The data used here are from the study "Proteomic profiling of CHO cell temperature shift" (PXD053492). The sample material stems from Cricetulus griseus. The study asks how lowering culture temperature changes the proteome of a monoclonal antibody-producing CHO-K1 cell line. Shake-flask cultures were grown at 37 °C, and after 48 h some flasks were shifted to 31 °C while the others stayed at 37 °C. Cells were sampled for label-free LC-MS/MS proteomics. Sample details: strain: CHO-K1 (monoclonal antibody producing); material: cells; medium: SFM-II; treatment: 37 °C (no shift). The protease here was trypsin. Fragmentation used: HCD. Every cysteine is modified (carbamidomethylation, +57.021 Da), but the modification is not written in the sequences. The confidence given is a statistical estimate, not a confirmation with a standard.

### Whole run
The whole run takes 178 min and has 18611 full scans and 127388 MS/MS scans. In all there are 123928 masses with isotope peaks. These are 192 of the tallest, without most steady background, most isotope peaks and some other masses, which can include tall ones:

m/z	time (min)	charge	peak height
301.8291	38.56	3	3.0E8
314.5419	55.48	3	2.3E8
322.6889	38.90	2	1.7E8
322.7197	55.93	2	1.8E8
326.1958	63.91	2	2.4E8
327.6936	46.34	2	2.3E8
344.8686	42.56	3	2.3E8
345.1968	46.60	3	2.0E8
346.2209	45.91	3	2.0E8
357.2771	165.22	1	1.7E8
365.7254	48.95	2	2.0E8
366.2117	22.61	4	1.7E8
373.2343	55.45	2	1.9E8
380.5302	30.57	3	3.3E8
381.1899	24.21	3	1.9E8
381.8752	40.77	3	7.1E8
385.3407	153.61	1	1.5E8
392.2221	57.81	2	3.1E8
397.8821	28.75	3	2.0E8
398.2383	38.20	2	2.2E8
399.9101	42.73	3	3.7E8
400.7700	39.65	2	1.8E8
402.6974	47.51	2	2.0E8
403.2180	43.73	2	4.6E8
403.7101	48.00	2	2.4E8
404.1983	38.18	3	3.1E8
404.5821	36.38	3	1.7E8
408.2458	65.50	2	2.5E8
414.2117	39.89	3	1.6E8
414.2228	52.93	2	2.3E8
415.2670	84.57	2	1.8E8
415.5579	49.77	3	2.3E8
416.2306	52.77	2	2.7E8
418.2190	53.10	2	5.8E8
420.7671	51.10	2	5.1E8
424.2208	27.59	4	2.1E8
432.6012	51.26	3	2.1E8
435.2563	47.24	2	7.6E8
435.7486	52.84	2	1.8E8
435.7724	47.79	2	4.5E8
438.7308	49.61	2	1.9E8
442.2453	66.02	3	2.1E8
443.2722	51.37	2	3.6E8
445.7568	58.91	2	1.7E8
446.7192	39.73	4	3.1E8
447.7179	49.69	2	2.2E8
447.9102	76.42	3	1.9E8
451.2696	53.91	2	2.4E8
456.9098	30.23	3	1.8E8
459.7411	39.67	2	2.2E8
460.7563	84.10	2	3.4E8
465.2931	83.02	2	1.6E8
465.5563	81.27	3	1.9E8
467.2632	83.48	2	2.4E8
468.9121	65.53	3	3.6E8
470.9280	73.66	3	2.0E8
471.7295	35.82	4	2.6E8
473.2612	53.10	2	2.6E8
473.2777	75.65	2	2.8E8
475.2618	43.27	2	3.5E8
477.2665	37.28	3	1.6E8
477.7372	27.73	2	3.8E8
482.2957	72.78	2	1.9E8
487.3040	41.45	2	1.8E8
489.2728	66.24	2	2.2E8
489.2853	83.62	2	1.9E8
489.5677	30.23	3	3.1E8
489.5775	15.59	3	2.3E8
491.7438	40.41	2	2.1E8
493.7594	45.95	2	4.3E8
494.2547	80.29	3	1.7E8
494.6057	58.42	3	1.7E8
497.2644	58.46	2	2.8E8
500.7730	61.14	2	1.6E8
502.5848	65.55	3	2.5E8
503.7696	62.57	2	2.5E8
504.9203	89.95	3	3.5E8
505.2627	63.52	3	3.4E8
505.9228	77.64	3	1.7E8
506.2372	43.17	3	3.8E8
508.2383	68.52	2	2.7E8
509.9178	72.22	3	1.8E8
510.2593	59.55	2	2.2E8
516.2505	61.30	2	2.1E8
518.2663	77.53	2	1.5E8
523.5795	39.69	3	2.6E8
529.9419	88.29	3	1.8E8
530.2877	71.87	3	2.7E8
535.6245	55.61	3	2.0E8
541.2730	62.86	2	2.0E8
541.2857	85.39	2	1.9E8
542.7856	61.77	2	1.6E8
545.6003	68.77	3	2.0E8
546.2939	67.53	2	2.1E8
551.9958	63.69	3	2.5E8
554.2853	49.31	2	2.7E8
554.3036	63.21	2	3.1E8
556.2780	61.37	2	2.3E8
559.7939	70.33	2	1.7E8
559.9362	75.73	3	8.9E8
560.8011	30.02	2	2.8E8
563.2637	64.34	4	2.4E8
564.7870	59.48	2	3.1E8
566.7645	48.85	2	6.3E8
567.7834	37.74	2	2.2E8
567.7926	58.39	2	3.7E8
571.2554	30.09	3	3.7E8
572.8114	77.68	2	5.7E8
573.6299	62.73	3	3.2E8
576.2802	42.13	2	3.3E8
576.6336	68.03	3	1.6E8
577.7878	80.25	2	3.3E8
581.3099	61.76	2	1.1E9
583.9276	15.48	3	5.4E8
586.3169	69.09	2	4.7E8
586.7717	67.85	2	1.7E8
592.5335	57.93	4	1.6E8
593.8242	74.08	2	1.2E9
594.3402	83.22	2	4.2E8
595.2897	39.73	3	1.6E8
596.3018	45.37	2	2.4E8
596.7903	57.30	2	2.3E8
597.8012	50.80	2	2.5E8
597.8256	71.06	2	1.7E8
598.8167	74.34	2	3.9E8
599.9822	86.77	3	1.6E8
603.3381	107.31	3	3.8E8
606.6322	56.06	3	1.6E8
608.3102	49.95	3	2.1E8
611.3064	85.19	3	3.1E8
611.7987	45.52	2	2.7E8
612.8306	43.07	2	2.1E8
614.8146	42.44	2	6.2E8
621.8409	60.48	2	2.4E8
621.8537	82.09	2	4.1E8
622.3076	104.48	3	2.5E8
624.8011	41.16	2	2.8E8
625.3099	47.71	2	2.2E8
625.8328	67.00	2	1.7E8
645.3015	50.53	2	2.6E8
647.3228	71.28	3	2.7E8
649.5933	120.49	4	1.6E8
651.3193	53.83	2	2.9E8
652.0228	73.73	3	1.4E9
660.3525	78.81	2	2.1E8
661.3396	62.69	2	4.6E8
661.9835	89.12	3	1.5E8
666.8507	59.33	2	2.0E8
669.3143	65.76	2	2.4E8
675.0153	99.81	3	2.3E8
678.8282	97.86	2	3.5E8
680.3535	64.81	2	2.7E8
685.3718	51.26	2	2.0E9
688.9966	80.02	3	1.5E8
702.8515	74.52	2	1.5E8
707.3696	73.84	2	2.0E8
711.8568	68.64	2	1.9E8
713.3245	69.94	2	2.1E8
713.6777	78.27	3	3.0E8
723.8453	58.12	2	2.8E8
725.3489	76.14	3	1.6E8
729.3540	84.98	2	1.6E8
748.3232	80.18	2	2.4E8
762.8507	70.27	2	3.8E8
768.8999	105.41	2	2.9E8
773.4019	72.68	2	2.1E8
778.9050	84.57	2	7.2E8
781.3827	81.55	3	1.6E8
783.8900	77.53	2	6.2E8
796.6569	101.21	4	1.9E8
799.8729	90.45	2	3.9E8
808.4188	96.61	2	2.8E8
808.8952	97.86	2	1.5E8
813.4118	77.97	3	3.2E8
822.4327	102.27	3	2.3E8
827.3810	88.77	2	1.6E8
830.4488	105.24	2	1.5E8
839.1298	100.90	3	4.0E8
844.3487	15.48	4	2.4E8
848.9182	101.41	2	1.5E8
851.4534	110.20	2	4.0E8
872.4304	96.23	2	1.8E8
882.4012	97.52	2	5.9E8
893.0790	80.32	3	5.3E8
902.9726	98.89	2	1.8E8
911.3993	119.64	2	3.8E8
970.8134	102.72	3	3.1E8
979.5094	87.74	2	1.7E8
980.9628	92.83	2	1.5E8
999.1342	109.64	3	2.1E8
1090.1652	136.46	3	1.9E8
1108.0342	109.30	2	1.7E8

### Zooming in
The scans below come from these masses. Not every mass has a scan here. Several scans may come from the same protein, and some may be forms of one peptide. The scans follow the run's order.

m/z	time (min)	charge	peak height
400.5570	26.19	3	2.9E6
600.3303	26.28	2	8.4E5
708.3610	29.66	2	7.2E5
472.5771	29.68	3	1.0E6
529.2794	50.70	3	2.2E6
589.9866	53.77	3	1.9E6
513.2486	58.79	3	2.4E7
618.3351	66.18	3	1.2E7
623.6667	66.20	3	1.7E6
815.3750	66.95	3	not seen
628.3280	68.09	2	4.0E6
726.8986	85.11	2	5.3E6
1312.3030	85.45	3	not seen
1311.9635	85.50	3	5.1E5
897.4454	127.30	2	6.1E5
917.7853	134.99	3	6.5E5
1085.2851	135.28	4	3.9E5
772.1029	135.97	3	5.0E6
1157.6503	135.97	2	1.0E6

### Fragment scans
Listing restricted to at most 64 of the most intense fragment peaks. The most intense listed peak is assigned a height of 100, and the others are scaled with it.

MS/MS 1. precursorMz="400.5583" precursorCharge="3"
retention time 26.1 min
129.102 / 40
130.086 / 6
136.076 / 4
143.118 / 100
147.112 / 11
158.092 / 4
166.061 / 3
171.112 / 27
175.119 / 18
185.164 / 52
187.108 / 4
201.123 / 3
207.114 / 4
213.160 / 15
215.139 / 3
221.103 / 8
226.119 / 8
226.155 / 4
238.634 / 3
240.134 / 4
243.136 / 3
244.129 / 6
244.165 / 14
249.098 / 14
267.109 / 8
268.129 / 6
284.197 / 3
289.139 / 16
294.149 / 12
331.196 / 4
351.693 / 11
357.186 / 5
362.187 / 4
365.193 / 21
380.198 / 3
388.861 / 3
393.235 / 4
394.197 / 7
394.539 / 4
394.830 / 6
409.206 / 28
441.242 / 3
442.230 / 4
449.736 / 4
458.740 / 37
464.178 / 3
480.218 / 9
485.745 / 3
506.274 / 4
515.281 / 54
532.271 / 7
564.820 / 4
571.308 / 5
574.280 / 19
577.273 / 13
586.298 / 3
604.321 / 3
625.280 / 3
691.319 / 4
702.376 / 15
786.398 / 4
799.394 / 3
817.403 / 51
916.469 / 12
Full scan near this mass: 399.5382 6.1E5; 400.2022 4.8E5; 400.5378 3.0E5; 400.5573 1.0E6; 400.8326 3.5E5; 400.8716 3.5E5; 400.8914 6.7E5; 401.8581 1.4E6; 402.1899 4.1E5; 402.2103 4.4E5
Best candidate: AVLVDKDQSPK - near certain, 99%
Protein: 3-hydroxyisobutyryl-CoA hydrolase (Hibch, A0A8C2M4P8)
Ions assigned: 129.102 is y1-H2O, 130.086 is y1-NH3, 143.118 is a2, 147.112 is y1, 171.112 is b2, 185.164 is internal-VL-CO, 213.160 is internal-VL, 226.155 is y2-H2O, 244.129 is internal-DK, 244.165 is y2, 284.197 is b3, 331.196 is y3, 351.693 is y6++, 409.206 is y7++, 441.242 is y4-H2O, 442.230 is y4-NH3, 449.736 is y8-H2O++, 458.740 is y8++, 506.274 is y9-H2O++, 515.281 is y9++, 564.820 is y10++, 574.280 is y5, 702.376 is y6, 799.394 is y7-H2O, 817.403 is y7, 916.469 is y8

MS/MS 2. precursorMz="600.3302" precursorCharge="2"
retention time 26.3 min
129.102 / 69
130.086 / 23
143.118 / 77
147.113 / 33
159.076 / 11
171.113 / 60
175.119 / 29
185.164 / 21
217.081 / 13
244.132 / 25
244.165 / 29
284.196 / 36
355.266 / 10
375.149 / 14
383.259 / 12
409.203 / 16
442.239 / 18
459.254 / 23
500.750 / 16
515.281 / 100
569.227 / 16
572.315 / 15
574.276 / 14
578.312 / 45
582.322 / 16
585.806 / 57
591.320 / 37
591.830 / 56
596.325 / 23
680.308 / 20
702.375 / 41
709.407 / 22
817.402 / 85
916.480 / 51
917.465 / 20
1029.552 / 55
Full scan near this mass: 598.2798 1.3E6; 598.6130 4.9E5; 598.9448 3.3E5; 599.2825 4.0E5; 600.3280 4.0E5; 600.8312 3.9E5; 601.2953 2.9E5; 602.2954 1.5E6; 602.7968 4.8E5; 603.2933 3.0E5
The same neutral mass as scan 1, at another charge and at about the same time. Shared peaks include scan 1's y1, y2, y5, y6, y7, y7++, y8 and y9++.
Best candidate: AVLVDKDQSPK - near certain, 99%
Protein: 3-hydroxyisobutyryl-CoA hydrolase (Hibch, A0A8C2M4P8)
Ions assigned: 129.102 is y1-H2O, 130.086 is y1-NH3, 143.118 is a2, 147.113 is y1, 171.113 is b2, 244.165 is y2, 284.196 is b3, 355.266 is a4, 383.259 is b4, 409.203 is y7++, 459.254 is y4, 515.281 is y9++, 574.276 is y5, 591.320 is precursor-H2O++, 702.375 is y6, 817.402 is y7, 916.480 is y8, 1029.552 is y9

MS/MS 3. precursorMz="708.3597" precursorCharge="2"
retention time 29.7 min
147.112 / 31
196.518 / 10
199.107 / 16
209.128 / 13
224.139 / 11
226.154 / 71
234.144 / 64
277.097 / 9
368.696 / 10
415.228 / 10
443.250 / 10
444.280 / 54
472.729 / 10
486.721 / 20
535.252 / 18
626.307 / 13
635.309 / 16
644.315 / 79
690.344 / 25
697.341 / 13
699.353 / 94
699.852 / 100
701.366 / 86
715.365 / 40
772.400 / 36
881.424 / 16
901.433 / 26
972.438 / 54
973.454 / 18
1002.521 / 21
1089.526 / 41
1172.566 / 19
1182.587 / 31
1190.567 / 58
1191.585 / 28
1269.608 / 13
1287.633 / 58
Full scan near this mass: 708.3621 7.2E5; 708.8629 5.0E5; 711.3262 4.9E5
Best candidate: KPTSTEAPCPLSK - near certain, 99%
Protein: Phosphatidylinositol 3,4,5-trisphosphate 5-phosphatase 2 (Inppl1, A0A061IIA1)
Ions assigned: 147.112 is y1, 199.107 is internal-PT, 209.128 is b2-NH3, 226.154 is b2, 234.144 is y2, 444.280 is y4, 486.721 is b9++, 535.252 is b10++, 626.307 is b6-H2O, 635.309 is b12++, 644.315 is b6, 697.341 is b7-H2O, 699.353 is precursor-H2O++, 699.852 is precursor-NH3++, 701.366 is y6, 715.365 is b7, 772.400 is y7, 901.433 is y8, 972.438 is b9, 1089.526 is y10, 1172.566 is y11-H2O, 1182.587 is b11, 1190.567 is y11, 1269.608 is b12, 1287.633 is y12

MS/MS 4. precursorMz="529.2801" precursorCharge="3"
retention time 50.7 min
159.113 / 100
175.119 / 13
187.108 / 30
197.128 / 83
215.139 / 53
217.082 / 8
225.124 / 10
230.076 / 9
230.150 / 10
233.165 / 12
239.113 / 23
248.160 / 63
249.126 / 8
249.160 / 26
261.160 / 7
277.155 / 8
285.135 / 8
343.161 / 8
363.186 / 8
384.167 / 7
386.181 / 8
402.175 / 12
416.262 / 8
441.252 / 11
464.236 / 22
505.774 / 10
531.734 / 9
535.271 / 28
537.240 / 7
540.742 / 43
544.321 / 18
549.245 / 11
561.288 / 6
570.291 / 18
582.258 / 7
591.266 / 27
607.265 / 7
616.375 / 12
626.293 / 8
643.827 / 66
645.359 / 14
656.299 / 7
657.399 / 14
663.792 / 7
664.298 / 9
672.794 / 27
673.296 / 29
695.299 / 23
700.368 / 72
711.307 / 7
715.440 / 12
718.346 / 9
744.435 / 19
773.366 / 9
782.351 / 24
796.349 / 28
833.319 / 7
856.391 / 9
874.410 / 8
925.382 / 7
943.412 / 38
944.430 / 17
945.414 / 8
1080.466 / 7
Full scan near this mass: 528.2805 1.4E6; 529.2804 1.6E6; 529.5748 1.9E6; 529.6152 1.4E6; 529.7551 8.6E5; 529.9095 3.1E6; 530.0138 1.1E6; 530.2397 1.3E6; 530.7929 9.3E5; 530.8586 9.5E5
Best candidate: SVIFEEHVDKINR - near certain, 99%
Protein: 3-hydroxyisobutyryl-CoA hydrolase (Hibch, A0A8C2M4P8)
Ions assigned: 159.113 is a2, 175.119 is y1, 187.108 is b2, 441.252 is y7++, 505.774 is y8++, 561.288 is y9-H2O++, 570.291 is y9++, 643.827 is y10++, 700.368 is y11++, 744.435 is y6
Probable second peptide in the scan: EIYTHFTCATDTK (3+), giving 248.160 is y2, 363.186 is y3, 464.236 is y4, 535.271 is y5, 695.299 is y6, 796.349 is y7, 943.412 is y8

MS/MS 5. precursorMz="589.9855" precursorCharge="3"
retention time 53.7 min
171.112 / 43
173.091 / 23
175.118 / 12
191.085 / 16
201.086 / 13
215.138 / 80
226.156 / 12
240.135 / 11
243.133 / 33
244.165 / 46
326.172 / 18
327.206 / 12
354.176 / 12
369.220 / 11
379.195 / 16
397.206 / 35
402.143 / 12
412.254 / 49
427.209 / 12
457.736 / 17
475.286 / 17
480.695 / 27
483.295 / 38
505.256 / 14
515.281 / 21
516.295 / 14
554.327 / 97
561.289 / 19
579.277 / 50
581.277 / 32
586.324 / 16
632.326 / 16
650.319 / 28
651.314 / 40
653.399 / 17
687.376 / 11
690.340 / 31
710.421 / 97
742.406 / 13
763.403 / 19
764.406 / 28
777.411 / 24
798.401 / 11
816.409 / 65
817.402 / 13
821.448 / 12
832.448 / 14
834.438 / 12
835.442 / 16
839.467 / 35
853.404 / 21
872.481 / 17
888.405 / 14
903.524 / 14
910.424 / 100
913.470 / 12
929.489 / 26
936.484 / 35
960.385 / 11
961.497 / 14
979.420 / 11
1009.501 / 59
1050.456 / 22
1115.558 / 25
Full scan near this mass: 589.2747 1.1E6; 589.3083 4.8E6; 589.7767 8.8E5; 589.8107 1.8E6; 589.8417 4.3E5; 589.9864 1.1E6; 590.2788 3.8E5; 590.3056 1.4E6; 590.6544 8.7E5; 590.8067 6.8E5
Best candidate: LKSEGTAELEGVAAPAPK - near certain, 99%
Protein: Phosphatidylinositol 3,4,5-trisphosphate 5-phosphatase 2 (Inppl1, A0A061IIA1)
Ions assigned: 226.156 is y2-H2O, 240.135 is internal-AAP, 244.165 is y2, 327.206 is y7++, 412.254 is y4, 483.295 is y5, 515.281 is b5, 554.327 is y6, 653.399 is y7, 687.376 is b7, 710.421 is y8, 798.401 is b8-H2O, 816.409 is b8, 821.448 is y9-H2O, 839.467 is y9, 929.489 is b9, 1115.558 is b11
Probable second peptide in the scan: EITALAPSTM(ox)K (2+), giving 243.133 is b2, 579.277 is y5, 650.319 is y6, 763.403 is y7, 834.438 is y8

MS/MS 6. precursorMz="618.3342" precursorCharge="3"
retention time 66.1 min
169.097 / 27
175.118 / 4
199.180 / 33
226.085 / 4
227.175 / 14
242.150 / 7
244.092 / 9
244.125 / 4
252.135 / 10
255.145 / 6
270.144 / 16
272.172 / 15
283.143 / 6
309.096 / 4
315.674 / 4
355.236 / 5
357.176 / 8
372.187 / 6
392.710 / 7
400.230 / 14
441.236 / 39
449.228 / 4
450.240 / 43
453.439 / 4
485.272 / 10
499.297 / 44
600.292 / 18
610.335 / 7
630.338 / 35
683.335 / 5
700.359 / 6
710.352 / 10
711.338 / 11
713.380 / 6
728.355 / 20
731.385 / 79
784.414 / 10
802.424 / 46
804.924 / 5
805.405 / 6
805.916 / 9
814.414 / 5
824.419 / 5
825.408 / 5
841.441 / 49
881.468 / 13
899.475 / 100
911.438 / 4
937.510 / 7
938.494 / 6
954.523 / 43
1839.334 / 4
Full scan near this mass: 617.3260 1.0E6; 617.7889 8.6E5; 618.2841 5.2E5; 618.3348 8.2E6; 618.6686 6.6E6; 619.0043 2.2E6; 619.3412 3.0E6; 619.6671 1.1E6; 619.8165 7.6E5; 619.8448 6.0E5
Best candidate: ILQDKDGALPATMVQPR - near certain, 99%
Protein: 6-phosphogluconolactonase (Pgls, A0A3L7IEA9)
Ions assigned: 169.097 is internal-PA, 175.118 is y1, 199.180 is a2, 227.175 is b2, 242.150 is internal-LQ, 244.092 is internal-QD, 252.135 is internal-PAT-H2O, 255.145 is y2-NH3, 270.144 is internal-PAT, 272.172 is y2, 315.674 is y5++, 355.236 is b3, 357.176 is internal-LQD, 372.187 is internal-QDK, 392.710 is y7-H2O++, 400.230 is y3, 441.236 is y8-H2O++, 450.240 is y8++, 485.272 is internal-LQDK, 499.297 is y4, 630.338 is y5, 713.380 is b6, 731.385 is y6, 784.414 is y7-H2O, 802.424 is y7, 805.405 is y15-NH3++, 824.419 is b8-NH3, 841.441 is b8, 881.468 is y8-H2O, 899.475 is y8, 954.523 is b9

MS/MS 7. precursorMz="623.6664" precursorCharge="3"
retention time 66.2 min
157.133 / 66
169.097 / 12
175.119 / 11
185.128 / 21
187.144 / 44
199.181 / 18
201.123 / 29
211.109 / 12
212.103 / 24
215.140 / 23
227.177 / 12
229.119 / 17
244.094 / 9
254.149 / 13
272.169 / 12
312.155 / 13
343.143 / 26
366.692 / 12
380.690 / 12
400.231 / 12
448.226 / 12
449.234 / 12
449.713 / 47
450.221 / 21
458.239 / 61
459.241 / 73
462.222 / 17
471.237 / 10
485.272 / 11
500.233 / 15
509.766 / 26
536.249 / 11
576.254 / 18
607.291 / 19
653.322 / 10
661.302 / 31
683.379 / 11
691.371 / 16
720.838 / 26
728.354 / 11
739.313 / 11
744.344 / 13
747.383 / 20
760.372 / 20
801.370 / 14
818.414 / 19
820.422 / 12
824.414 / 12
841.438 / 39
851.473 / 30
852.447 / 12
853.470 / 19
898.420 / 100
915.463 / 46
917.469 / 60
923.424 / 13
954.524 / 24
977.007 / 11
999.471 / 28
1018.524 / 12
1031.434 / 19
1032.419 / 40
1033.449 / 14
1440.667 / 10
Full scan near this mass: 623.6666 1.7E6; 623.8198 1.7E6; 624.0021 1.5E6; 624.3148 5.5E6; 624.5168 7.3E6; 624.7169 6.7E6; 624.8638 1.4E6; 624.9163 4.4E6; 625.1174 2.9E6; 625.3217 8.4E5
Against scan 6, this peptide measures about 16.00 Da heavier. Recurring here: scan 6's b2, b8, b9, y1, y2 and y3. Shifted by that mass, divided by the ion's charge: that scan's y6 to 747.383, y7 to 818.414, y8 to 915.463, y8++ to 458.239.
Best candidate: ILQDKDGALPATM(ox)VQPR - near certain, 99%
Protein: 6-phosphogluconolactonase (Pgls, A0A3L7IEA9)
Ions assigned: 175.119 is y1, 199.181 is a2, 227.177 is b2, 244.094 is internal-DGA, 272.169 is y2, 400.231 is y3, 449.234 is y8-H2O++, 458.239 is y8++, 485.272 is internal-LQDK, 683.379 is y6-CH4SO, 691.371 is y13-H2O++, 747.383 is y6, 818.414 is y7, 824.414 is b8-NH3, 841.438 is b8, 851.473 is y8-CH4SO, 915.463 is y8, 954.524 is b9
Probable second peptide in the scan: ALSDHHVYLEGTLLKPNMVTPGHACTQK (5+), giving 185.128 is b2, 536.249 is y4, 661.302 is b6, 744.344 is y6, 760.372 is b7, 801.370 is y7, 898.420 is y8, 999.471 is y9, 1440.667 is y13

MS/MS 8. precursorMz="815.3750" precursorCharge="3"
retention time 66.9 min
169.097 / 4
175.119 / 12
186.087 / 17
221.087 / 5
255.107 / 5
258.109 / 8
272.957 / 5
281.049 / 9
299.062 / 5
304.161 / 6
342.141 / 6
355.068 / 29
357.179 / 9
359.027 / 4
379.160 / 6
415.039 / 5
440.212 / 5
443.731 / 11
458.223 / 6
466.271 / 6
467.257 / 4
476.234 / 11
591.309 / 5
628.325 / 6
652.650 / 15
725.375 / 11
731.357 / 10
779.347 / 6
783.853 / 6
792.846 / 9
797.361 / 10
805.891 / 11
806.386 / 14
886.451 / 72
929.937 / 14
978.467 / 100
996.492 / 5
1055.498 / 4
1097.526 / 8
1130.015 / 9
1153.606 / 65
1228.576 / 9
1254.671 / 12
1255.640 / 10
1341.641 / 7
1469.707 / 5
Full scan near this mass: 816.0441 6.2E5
Best candidate: NASSEPPEYQLMTGEQIHQER - near certain, 99%
Protein: Translation initiation factor IF-3, mitochondrial (Mtif3, A0A9J7FZ76)
Ions assigned: 175.119 is y1, 186.087 is b2, 255.107 is b3-H2O, 304.161 is y2, 342.141 is b4-H2O, 929.937 is y15++, 978.467 is y16++, 996.492 is y8, 1097.526 is y9, 1130.015 is y19++, 1228.576 is y10, 1341.641 is y11, 1469.707 is y12

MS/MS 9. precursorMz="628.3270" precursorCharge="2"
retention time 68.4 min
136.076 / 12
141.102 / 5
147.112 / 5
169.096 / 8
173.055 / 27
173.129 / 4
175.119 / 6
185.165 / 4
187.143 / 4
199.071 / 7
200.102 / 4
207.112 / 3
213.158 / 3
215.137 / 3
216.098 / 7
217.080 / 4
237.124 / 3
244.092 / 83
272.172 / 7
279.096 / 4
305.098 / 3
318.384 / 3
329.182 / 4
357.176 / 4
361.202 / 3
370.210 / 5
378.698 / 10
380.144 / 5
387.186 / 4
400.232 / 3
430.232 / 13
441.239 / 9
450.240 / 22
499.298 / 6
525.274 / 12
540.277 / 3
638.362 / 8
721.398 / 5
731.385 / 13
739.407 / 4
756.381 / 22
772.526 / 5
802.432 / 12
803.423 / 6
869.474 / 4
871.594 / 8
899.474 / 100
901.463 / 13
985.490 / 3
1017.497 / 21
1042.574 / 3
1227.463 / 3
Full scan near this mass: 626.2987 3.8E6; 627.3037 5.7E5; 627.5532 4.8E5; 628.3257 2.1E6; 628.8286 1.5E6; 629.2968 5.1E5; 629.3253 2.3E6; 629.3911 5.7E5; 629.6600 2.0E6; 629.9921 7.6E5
Against scan 6, the neutral mass is about 597.34 Da lighter. Shared peaks include that scan's y1, y2, y3, y4, y6, y8 and y8++. Moved by the same mass: that scan's b8 to 244.092 (b3 here), b9 to 357.176 (b4 here).
Best candidate: DGALPATMVQPR - near certain, 99%
Protein: 6-phosphogluconolactonase (Pgls, A0A3L7IEA9)
Ions assigned: 141.102 is internal-PA-CO, 169.096 is internal-PA, 173.055 is b2, 175.119 is y1, 216.098 is a3, 244.092 is b3, 272.172 is y2, 329.182 is a4, 357.176 is b4, 400.232 is y3, 441.239 is y8-H2O++, 450.240 is y8++, 499.298 is y4, 731.385 is y6, 899.474 is y8
Probable second peptide in the scan: RDPGVITYDLPTQPGEK (3+), giving 147.112 is y1, 430.232 is y4, 525.274 is b5, 638.362 is b6, 739.407 is b7, 869.474 is y8, 1017.497 is b9

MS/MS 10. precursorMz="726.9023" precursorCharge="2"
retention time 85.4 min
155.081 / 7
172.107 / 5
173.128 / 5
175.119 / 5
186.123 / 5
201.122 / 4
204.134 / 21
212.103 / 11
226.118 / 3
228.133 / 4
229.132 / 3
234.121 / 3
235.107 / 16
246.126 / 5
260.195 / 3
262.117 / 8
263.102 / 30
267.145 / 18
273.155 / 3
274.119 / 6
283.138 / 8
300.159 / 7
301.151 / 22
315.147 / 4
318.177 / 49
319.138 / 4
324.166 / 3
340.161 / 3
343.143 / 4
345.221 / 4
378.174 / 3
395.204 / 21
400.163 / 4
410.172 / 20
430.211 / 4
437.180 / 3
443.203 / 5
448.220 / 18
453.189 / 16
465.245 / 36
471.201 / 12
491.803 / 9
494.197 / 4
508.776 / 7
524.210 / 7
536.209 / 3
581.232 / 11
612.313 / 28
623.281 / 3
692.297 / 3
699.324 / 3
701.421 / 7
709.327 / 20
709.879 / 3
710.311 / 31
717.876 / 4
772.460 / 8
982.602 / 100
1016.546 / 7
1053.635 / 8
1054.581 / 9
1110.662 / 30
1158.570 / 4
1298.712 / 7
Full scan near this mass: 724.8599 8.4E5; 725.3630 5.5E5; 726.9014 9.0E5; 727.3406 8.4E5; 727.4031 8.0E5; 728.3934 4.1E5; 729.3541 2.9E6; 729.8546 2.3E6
Best candidate: GPGMGAPLASVAVVAR - near certain, 99%
Protein: N(6)-L-threonylcarbamoyladenine synthase (Osgep, A0A9J7J5G8)
Ions assigned: 155.081 is b2, 175.119 is y1, 212.103 is b3, 226.118 is internal-GAP, 229.132 is y2-NH3, 315.147 is a4, 343.143 is b4, 345.221 is y3, 400.163 is b5, 443.203 is a6, 453.189 is b6-H2O, 471.201 is b6, 491.803 is y10++, 701.421 is y7, 772.460 is y8, 982.602 is y10, 1053.635 is y11, 1110.662 is y12, 1298.712 is y14

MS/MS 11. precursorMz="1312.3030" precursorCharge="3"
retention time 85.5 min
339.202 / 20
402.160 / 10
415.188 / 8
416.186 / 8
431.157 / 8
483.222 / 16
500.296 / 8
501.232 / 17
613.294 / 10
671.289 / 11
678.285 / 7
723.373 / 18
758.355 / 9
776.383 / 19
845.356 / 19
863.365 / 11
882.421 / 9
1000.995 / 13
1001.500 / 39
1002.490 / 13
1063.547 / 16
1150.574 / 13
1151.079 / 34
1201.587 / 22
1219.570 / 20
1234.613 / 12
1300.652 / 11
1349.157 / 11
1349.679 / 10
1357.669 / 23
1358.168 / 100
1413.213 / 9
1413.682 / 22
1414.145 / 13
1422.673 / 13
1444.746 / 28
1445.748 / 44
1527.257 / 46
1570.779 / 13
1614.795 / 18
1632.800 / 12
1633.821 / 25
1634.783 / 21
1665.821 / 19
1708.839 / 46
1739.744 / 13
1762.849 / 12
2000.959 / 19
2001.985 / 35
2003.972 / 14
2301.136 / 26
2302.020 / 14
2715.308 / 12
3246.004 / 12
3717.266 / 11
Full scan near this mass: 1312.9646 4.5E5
Best candidate: SGSTSVSTSSPLQPSETPTTPAAESTPN(deam)GLSTVSHEYLK with an M+1 precursor - very likely, 90%
Protein: Phosphatidylinositol 3,4,5-trisphosphate 5-phosphatase 2 (Inppl1, A0A061IIA1)
Ions assigned: 339.202 is internal-PLQ, 402.160 is b5-H2O, 415.188 is internal-PSET, 501.232 is b6-H2O, 723.373 is y13++, 776.383 is y6, 863.365 is b10-H2O, 1001.500 is y19++, 1063.547 is y9, 1151.079 is y22++, 1201.587 is y23++, 1219.570 is b13, 1349.157 is y26-H2O++, 1358.168 is y26++, 1413.682 is y27-NH3++, 1445.748 is y13, 1527.257 is y29++, 1570.779 is y30++, 1633.821 is y15, 1762.849 is y16, 2001.985 is y19, 2301.136 is y22, 2715.308 is y26

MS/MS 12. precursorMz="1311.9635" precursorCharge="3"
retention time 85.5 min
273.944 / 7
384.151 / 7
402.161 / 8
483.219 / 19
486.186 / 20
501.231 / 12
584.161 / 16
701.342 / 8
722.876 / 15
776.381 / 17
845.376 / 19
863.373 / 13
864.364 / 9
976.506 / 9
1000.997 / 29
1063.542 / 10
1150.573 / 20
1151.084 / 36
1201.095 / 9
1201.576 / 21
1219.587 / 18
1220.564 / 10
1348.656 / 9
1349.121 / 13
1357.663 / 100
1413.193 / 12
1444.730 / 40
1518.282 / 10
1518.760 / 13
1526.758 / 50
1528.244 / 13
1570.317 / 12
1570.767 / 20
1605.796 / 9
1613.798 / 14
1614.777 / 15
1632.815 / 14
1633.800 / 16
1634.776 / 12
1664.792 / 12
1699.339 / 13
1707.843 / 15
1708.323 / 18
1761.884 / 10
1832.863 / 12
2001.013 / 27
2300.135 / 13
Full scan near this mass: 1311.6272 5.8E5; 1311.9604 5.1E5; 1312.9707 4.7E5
Best candidate: SGSTSVSTSSPLQPSETPTTPAAESTPNGLSTVSHEYLK with an M+1 precursor - very likely, 90%
Protein: Phosphatidylinositol 3,4,5-trisphosphate 5-phosphatase 2 (Inppl1, A0A061IIA1)
Ions assigned: 402.161 is b5-H2O, 501.231 is b6-H2O, 722.876 is y13++, 776.381 is y6, 863.373 is b10-H2O, 976.506 is y8, 1000.997 is y19++, 1063.542 is y9, 1150.573 is y22++, 1151.084 is y22++ iso1, 1201.095 is y23++, 1201.576 is b13-H2O, 1219.587 is b13, 1348.656 is y26-H2O++, 1357.663 is y26++, 1413.193 is y27-NH3++, 1444.730 is y13, 1526.758 is y29++, 1613.798 is y31++, 1632.815 is y15, 1699.339 is y33-NH3++, 1707.843 is y33++, 1761.884 is y16, 2001.013 is y19, 2300.135 is y22

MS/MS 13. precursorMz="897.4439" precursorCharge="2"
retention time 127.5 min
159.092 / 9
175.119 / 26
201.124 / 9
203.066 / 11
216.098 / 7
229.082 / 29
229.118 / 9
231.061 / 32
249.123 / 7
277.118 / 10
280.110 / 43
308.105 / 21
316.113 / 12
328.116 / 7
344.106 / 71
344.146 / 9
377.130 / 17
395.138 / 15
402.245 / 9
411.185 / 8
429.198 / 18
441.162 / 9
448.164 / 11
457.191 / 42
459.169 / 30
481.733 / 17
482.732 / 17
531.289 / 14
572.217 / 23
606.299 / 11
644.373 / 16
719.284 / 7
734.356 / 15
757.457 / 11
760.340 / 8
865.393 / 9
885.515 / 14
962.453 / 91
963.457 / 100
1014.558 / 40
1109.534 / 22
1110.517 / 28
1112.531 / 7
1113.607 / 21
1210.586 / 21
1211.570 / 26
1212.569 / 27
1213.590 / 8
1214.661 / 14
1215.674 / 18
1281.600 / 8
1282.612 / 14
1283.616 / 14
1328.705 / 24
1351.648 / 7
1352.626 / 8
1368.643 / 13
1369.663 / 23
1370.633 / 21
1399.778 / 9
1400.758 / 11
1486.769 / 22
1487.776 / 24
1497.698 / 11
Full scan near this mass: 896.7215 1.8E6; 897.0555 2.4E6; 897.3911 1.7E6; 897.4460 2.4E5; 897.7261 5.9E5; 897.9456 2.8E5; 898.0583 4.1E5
Best candidate: CFSANTVEQIIENLR - near certain, 99%
Protein: 3-hydroxyisobutyryl-CoA hydrolase (Hibch, A0A8C2M4P8)
Ions assigned: 175.119 is y1, 280.110 is a2, 308.105 is b2, 377.130 is b3-H2O, 395.138 is b3, 402.245 is y3, 448.164 is b4-H2O, 531.289 is y4, 644.373 is y5, 757.457 is y6, 885.515 is y7, 1014.558 is y8, 1214.661 is y10, 1215.674 is y10 iso1, 1328.705 is y11, 1486.769 is y13, 1487.776 is y13 iso1

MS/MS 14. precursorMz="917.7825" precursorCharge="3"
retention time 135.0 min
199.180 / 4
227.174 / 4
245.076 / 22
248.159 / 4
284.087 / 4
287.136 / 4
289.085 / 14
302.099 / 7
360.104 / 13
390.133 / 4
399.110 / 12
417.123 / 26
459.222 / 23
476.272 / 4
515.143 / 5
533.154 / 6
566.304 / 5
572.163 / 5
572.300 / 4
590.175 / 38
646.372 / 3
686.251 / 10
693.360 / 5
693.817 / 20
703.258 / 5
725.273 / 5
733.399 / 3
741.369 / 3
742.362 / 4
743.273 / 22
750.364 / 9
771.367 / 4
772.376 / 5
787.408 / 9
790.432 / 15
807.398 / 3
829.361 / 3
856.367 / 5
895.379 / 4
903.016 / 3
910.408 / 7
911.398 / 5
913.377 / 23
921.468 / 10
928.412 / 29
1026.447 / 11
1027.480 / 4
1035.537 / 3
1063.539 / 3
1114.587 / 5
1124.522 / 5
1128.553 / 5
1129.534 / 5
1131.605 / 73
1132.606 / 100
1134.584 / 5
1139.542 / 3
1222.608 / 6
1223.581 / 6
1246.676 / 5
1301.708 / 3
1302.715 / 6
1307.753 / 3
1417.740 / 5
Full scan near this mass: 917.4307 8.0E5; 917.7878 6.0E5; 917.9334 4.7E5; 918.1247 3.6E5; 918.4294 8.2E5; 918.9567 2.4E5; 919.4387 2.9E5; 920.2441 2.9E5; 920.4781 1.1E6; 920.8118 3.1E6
Best candidate: QAFHEDTVPVFDLLILGIGPDGHTC - very likely, 90%
Protein: 6-phosphogluconolactonase (Pgls, A0A3L7IEA9)
Ions assigned: 459.222 is internal-PVFD, 686.251 is y6, 693.817 is b12++, 725.273 is y7-H2O, 741.369 is b13-H2O++, 743.273 is y7, 750.364 is b13++, 829.361 is b7, 856.367 is y8, 895.379 is y9-H2O, 910.408 is b8-H2O, 911.398 is b8-NH3, 913.377 is y9, 928.412 is b8, 1124.522 is b10, 1139.542 is y11

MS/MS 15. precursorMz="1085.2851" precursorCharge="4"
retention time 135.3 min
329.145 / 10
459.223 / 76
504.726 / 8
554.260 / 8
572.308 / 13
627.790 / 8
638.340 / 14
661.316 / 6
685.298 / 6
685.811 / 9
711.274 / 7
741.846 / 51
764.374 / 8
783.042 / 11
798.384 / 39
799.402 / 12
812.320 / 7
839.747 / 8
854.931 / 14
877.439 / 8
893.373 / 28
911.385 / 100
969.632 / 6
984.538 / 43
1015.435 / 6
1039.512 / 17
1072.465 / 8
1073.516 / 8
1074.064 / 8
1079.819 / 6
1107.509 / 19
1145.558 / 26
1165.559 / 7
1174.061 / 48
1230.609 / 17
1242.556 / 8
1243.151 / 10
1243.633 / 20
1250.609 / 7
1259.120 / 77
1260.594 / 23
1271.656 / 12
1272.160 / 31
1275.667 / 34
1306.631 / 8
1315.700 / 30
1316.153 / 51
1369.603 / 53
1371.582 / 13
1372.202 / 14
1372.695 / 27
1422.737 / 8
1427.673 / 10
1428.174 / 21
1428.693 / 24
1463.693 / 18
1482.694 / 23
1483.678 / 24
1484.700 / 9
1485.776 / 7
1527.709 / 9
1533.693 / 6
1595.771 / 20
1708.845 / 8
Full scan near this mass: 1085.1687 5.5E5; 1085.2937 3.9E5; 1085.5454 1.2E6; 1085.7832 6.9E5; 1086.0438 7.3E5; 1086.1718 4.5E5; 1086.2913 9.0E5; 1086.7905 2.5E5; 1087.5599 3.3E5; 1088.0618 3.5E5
Best candidate: (pyro)-QAFHEDTVPVFDLLILGIGPDGHTCSLFPGHPLLQEQEK - near certain, 99%
Protein: 6-phosphogluconolactonase (Pgls, A0A3L7IEA9)
Ions assigned: 459.223 is internal-PVFD, 504.726 is b9++, 554.260 is b10++, 572.308 is internal-PVFDL, 627.790 is b11++, 638.340 is y11++, 661.316 is y5, 685.298 is b12++, 711.274 is b6, 741.846 is b13++, 783.042 is y21+++, 798.384 is b14++, 812.320 is b7, 839.747 is y23+++, 854.931 is b15++, 877.439 is y24+++, 893.373 is b8-H2O, 911.385 is b8, 984.538 is y8, 1039.512 is y18++, 1107.509 is b10, 1145.558 is y20++, 1165.559 is y21-NH3++, 1174.061 is y21++, 1230.609 is y22++, 1250.609 is y23-NH3++, 1259.120 is y23++, 1275.667 is y11, 1306.631 is y24-H2O++, 1369.603 is b12, 1372.202 is y25++, 1372.695 is y25++ iso1, 1422.737 is y12, 1482.694 is b13, 1595.771 is b14, 1708.845 is b15

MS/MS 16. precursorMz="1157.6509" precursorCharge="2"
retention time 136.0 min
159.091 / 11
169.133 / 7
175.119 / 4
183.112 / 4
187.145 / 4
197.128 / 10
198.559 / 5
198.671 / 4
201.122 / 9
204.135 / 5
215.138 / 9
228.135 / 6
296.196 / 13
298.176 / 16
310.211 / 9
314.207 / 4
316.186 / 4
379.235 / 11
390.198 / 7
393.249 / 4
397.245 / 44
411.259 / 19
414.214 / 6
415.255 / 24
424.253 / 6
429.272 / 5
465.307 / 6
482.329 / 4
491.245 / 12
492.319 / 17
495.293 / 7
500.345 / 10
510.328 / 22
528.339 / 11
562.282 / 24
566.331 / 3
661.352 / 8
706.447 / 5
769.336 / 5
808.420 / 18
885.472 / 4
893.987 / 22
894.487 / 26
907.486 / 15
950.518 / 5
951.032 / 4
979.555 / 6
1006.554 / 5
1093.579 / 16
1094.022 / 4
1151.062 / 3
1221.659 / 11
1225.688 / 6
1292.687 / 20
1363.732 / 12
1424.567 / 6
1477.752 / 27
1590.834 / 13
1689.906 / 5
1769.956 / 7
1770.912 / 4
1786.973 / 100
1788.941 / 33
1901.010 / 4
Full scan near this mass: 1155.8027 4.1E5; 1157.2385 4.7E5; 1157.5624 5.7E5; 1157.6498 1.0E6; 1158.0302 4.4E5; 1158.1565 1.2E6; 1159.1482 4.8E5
Best candidate: VTLTLPVLNAAQSVVFVATGEGK - near certain, 99%
Protein: 6-phosphogluconolactonase (Pgls, A0A3L7IEA9)
Ions assigned: 169.133 is internal-PV-CO, 183.112 is b2-H2O, 187.145 is internal-TL-CO, 197.128 is internal-PV, 201.122 is b2, 204.135 is y2, 215.138 is internal-TL, 228.135 is internal-LN, 296.196 is b3-H2O, 298.176 is internal-TLT-H2O, 310.211 is internal-LPV, 314.207 is b3, 316.186 is internal-TLT, 390.198 is y4, 397.245 is b4-H2O, 411.259 is internal-TLPV, 415.255 is b4, 424.253 is internal-PVLN, 429.272 is internal-TLTL, 491.245 is y5, 495.293 is internal-PVLNA, 500.345 is a5, 510.328 is b5-H2O, 528.339 is b5, 562.282 is y6, 566.331 is internal-PVLNAA, 661.352 is y7, 706.447 is b7-H2O, 808.420 is y8, 885.472 is y18-NH3++, 893.987 is y18++, 894.487 is y18++ iso1, 907.486 is y9, 950.518 is y19++, 1006.554 is y10, 1093.579 is y11, 1221.659 is y12, 1292.687 is y13, 1363.732 is y14, 1477.752 is y15, 1590.834 is y16, 1689.906 is y17, 1769.956 is y18-NH3, 1786.973 is y18

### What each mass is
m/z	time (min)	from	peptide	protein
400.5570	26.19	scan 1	AVLVDKDQSPK	Hibch
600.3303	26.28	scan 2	AVLVDKDQSPK	Hibch
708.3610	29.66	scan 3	KPTSTEAPCPLSK	Inppl1
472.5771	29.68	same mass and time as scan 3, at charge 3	KPTSTEAPCPLSK	Inppl1
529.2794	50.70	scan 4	SVIFEEHVDKINR	Hibch
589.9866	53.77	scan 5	LKSEGTAELEGVAAPAPK	Inppl1
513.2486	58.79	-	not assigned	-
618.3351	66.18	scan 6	ILQDKDGALPATMVQPR	Pgls
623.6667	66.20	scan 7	ILQDKDGALPATM(ox)VQPR	Pgls
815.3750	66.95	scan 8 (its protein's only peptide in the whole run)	NASSEPPEYQLMTGEQIHQER	Mtif3 (rests on one peptide)
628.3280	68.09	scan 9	DGALPATMVQPR	Pgls
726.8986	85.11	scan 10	GPGMGAPLASVAVVAR	Osgep
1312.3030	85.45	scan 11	SGSTSVSTSSPLQPSETPTTPAAESTPN(deam)GLSTVSHEYLK with an M+1 precursor	Inppl1
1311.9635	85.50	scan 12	SGSTSVSTSSPLQPSETPTTPAAESTPNGLSTVSHEYLK with an M+1 precursor	Inppl1
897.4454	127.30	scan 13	CFSANTVEQIIENLR	Hibch
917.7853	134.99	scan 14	QAFHEDTVPVFDLLILGIGPDGHTC	Pgls
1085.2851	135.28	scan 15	(pyro)-QAFHEDTVPVFDLLILGIGPDGHTCSLFPGHPLLQEQEK	Pgls
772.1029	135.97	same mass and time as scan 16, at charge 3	VTLTLPVLNAAQSVVFVATGEGK	Pgls
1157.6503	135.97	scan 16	VTLTLPVLNAAQSVVFVATGEGK	Pgls

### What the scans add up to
- Scans 1, 2, 4 and 13: 3 peptides of 3-hydroxyisobutyryl-CoA hydrolase (Hibch, A0A8C2M4P8). These scans cover residues 257-284 and 347-357 of its 385 residues.
- Scans 3, 5, 11 and 12: 3 peptides of Phosphatidylinositol 3,4,5-trisphosphate 5-phosphatase 2 (Inppl1, A0A061IIA1). These scans cover residues 145-183, 915-927 and 958-975 of its 1253 residues.
- Scans 6, 7, 9, 14, 15 and 16: 5 peptides of 6-phosphogluconolactonase (Pgls, A0A3L7IEA9). These scans cover residues 132-170, 186-208 and 215-231 of its 257 residues.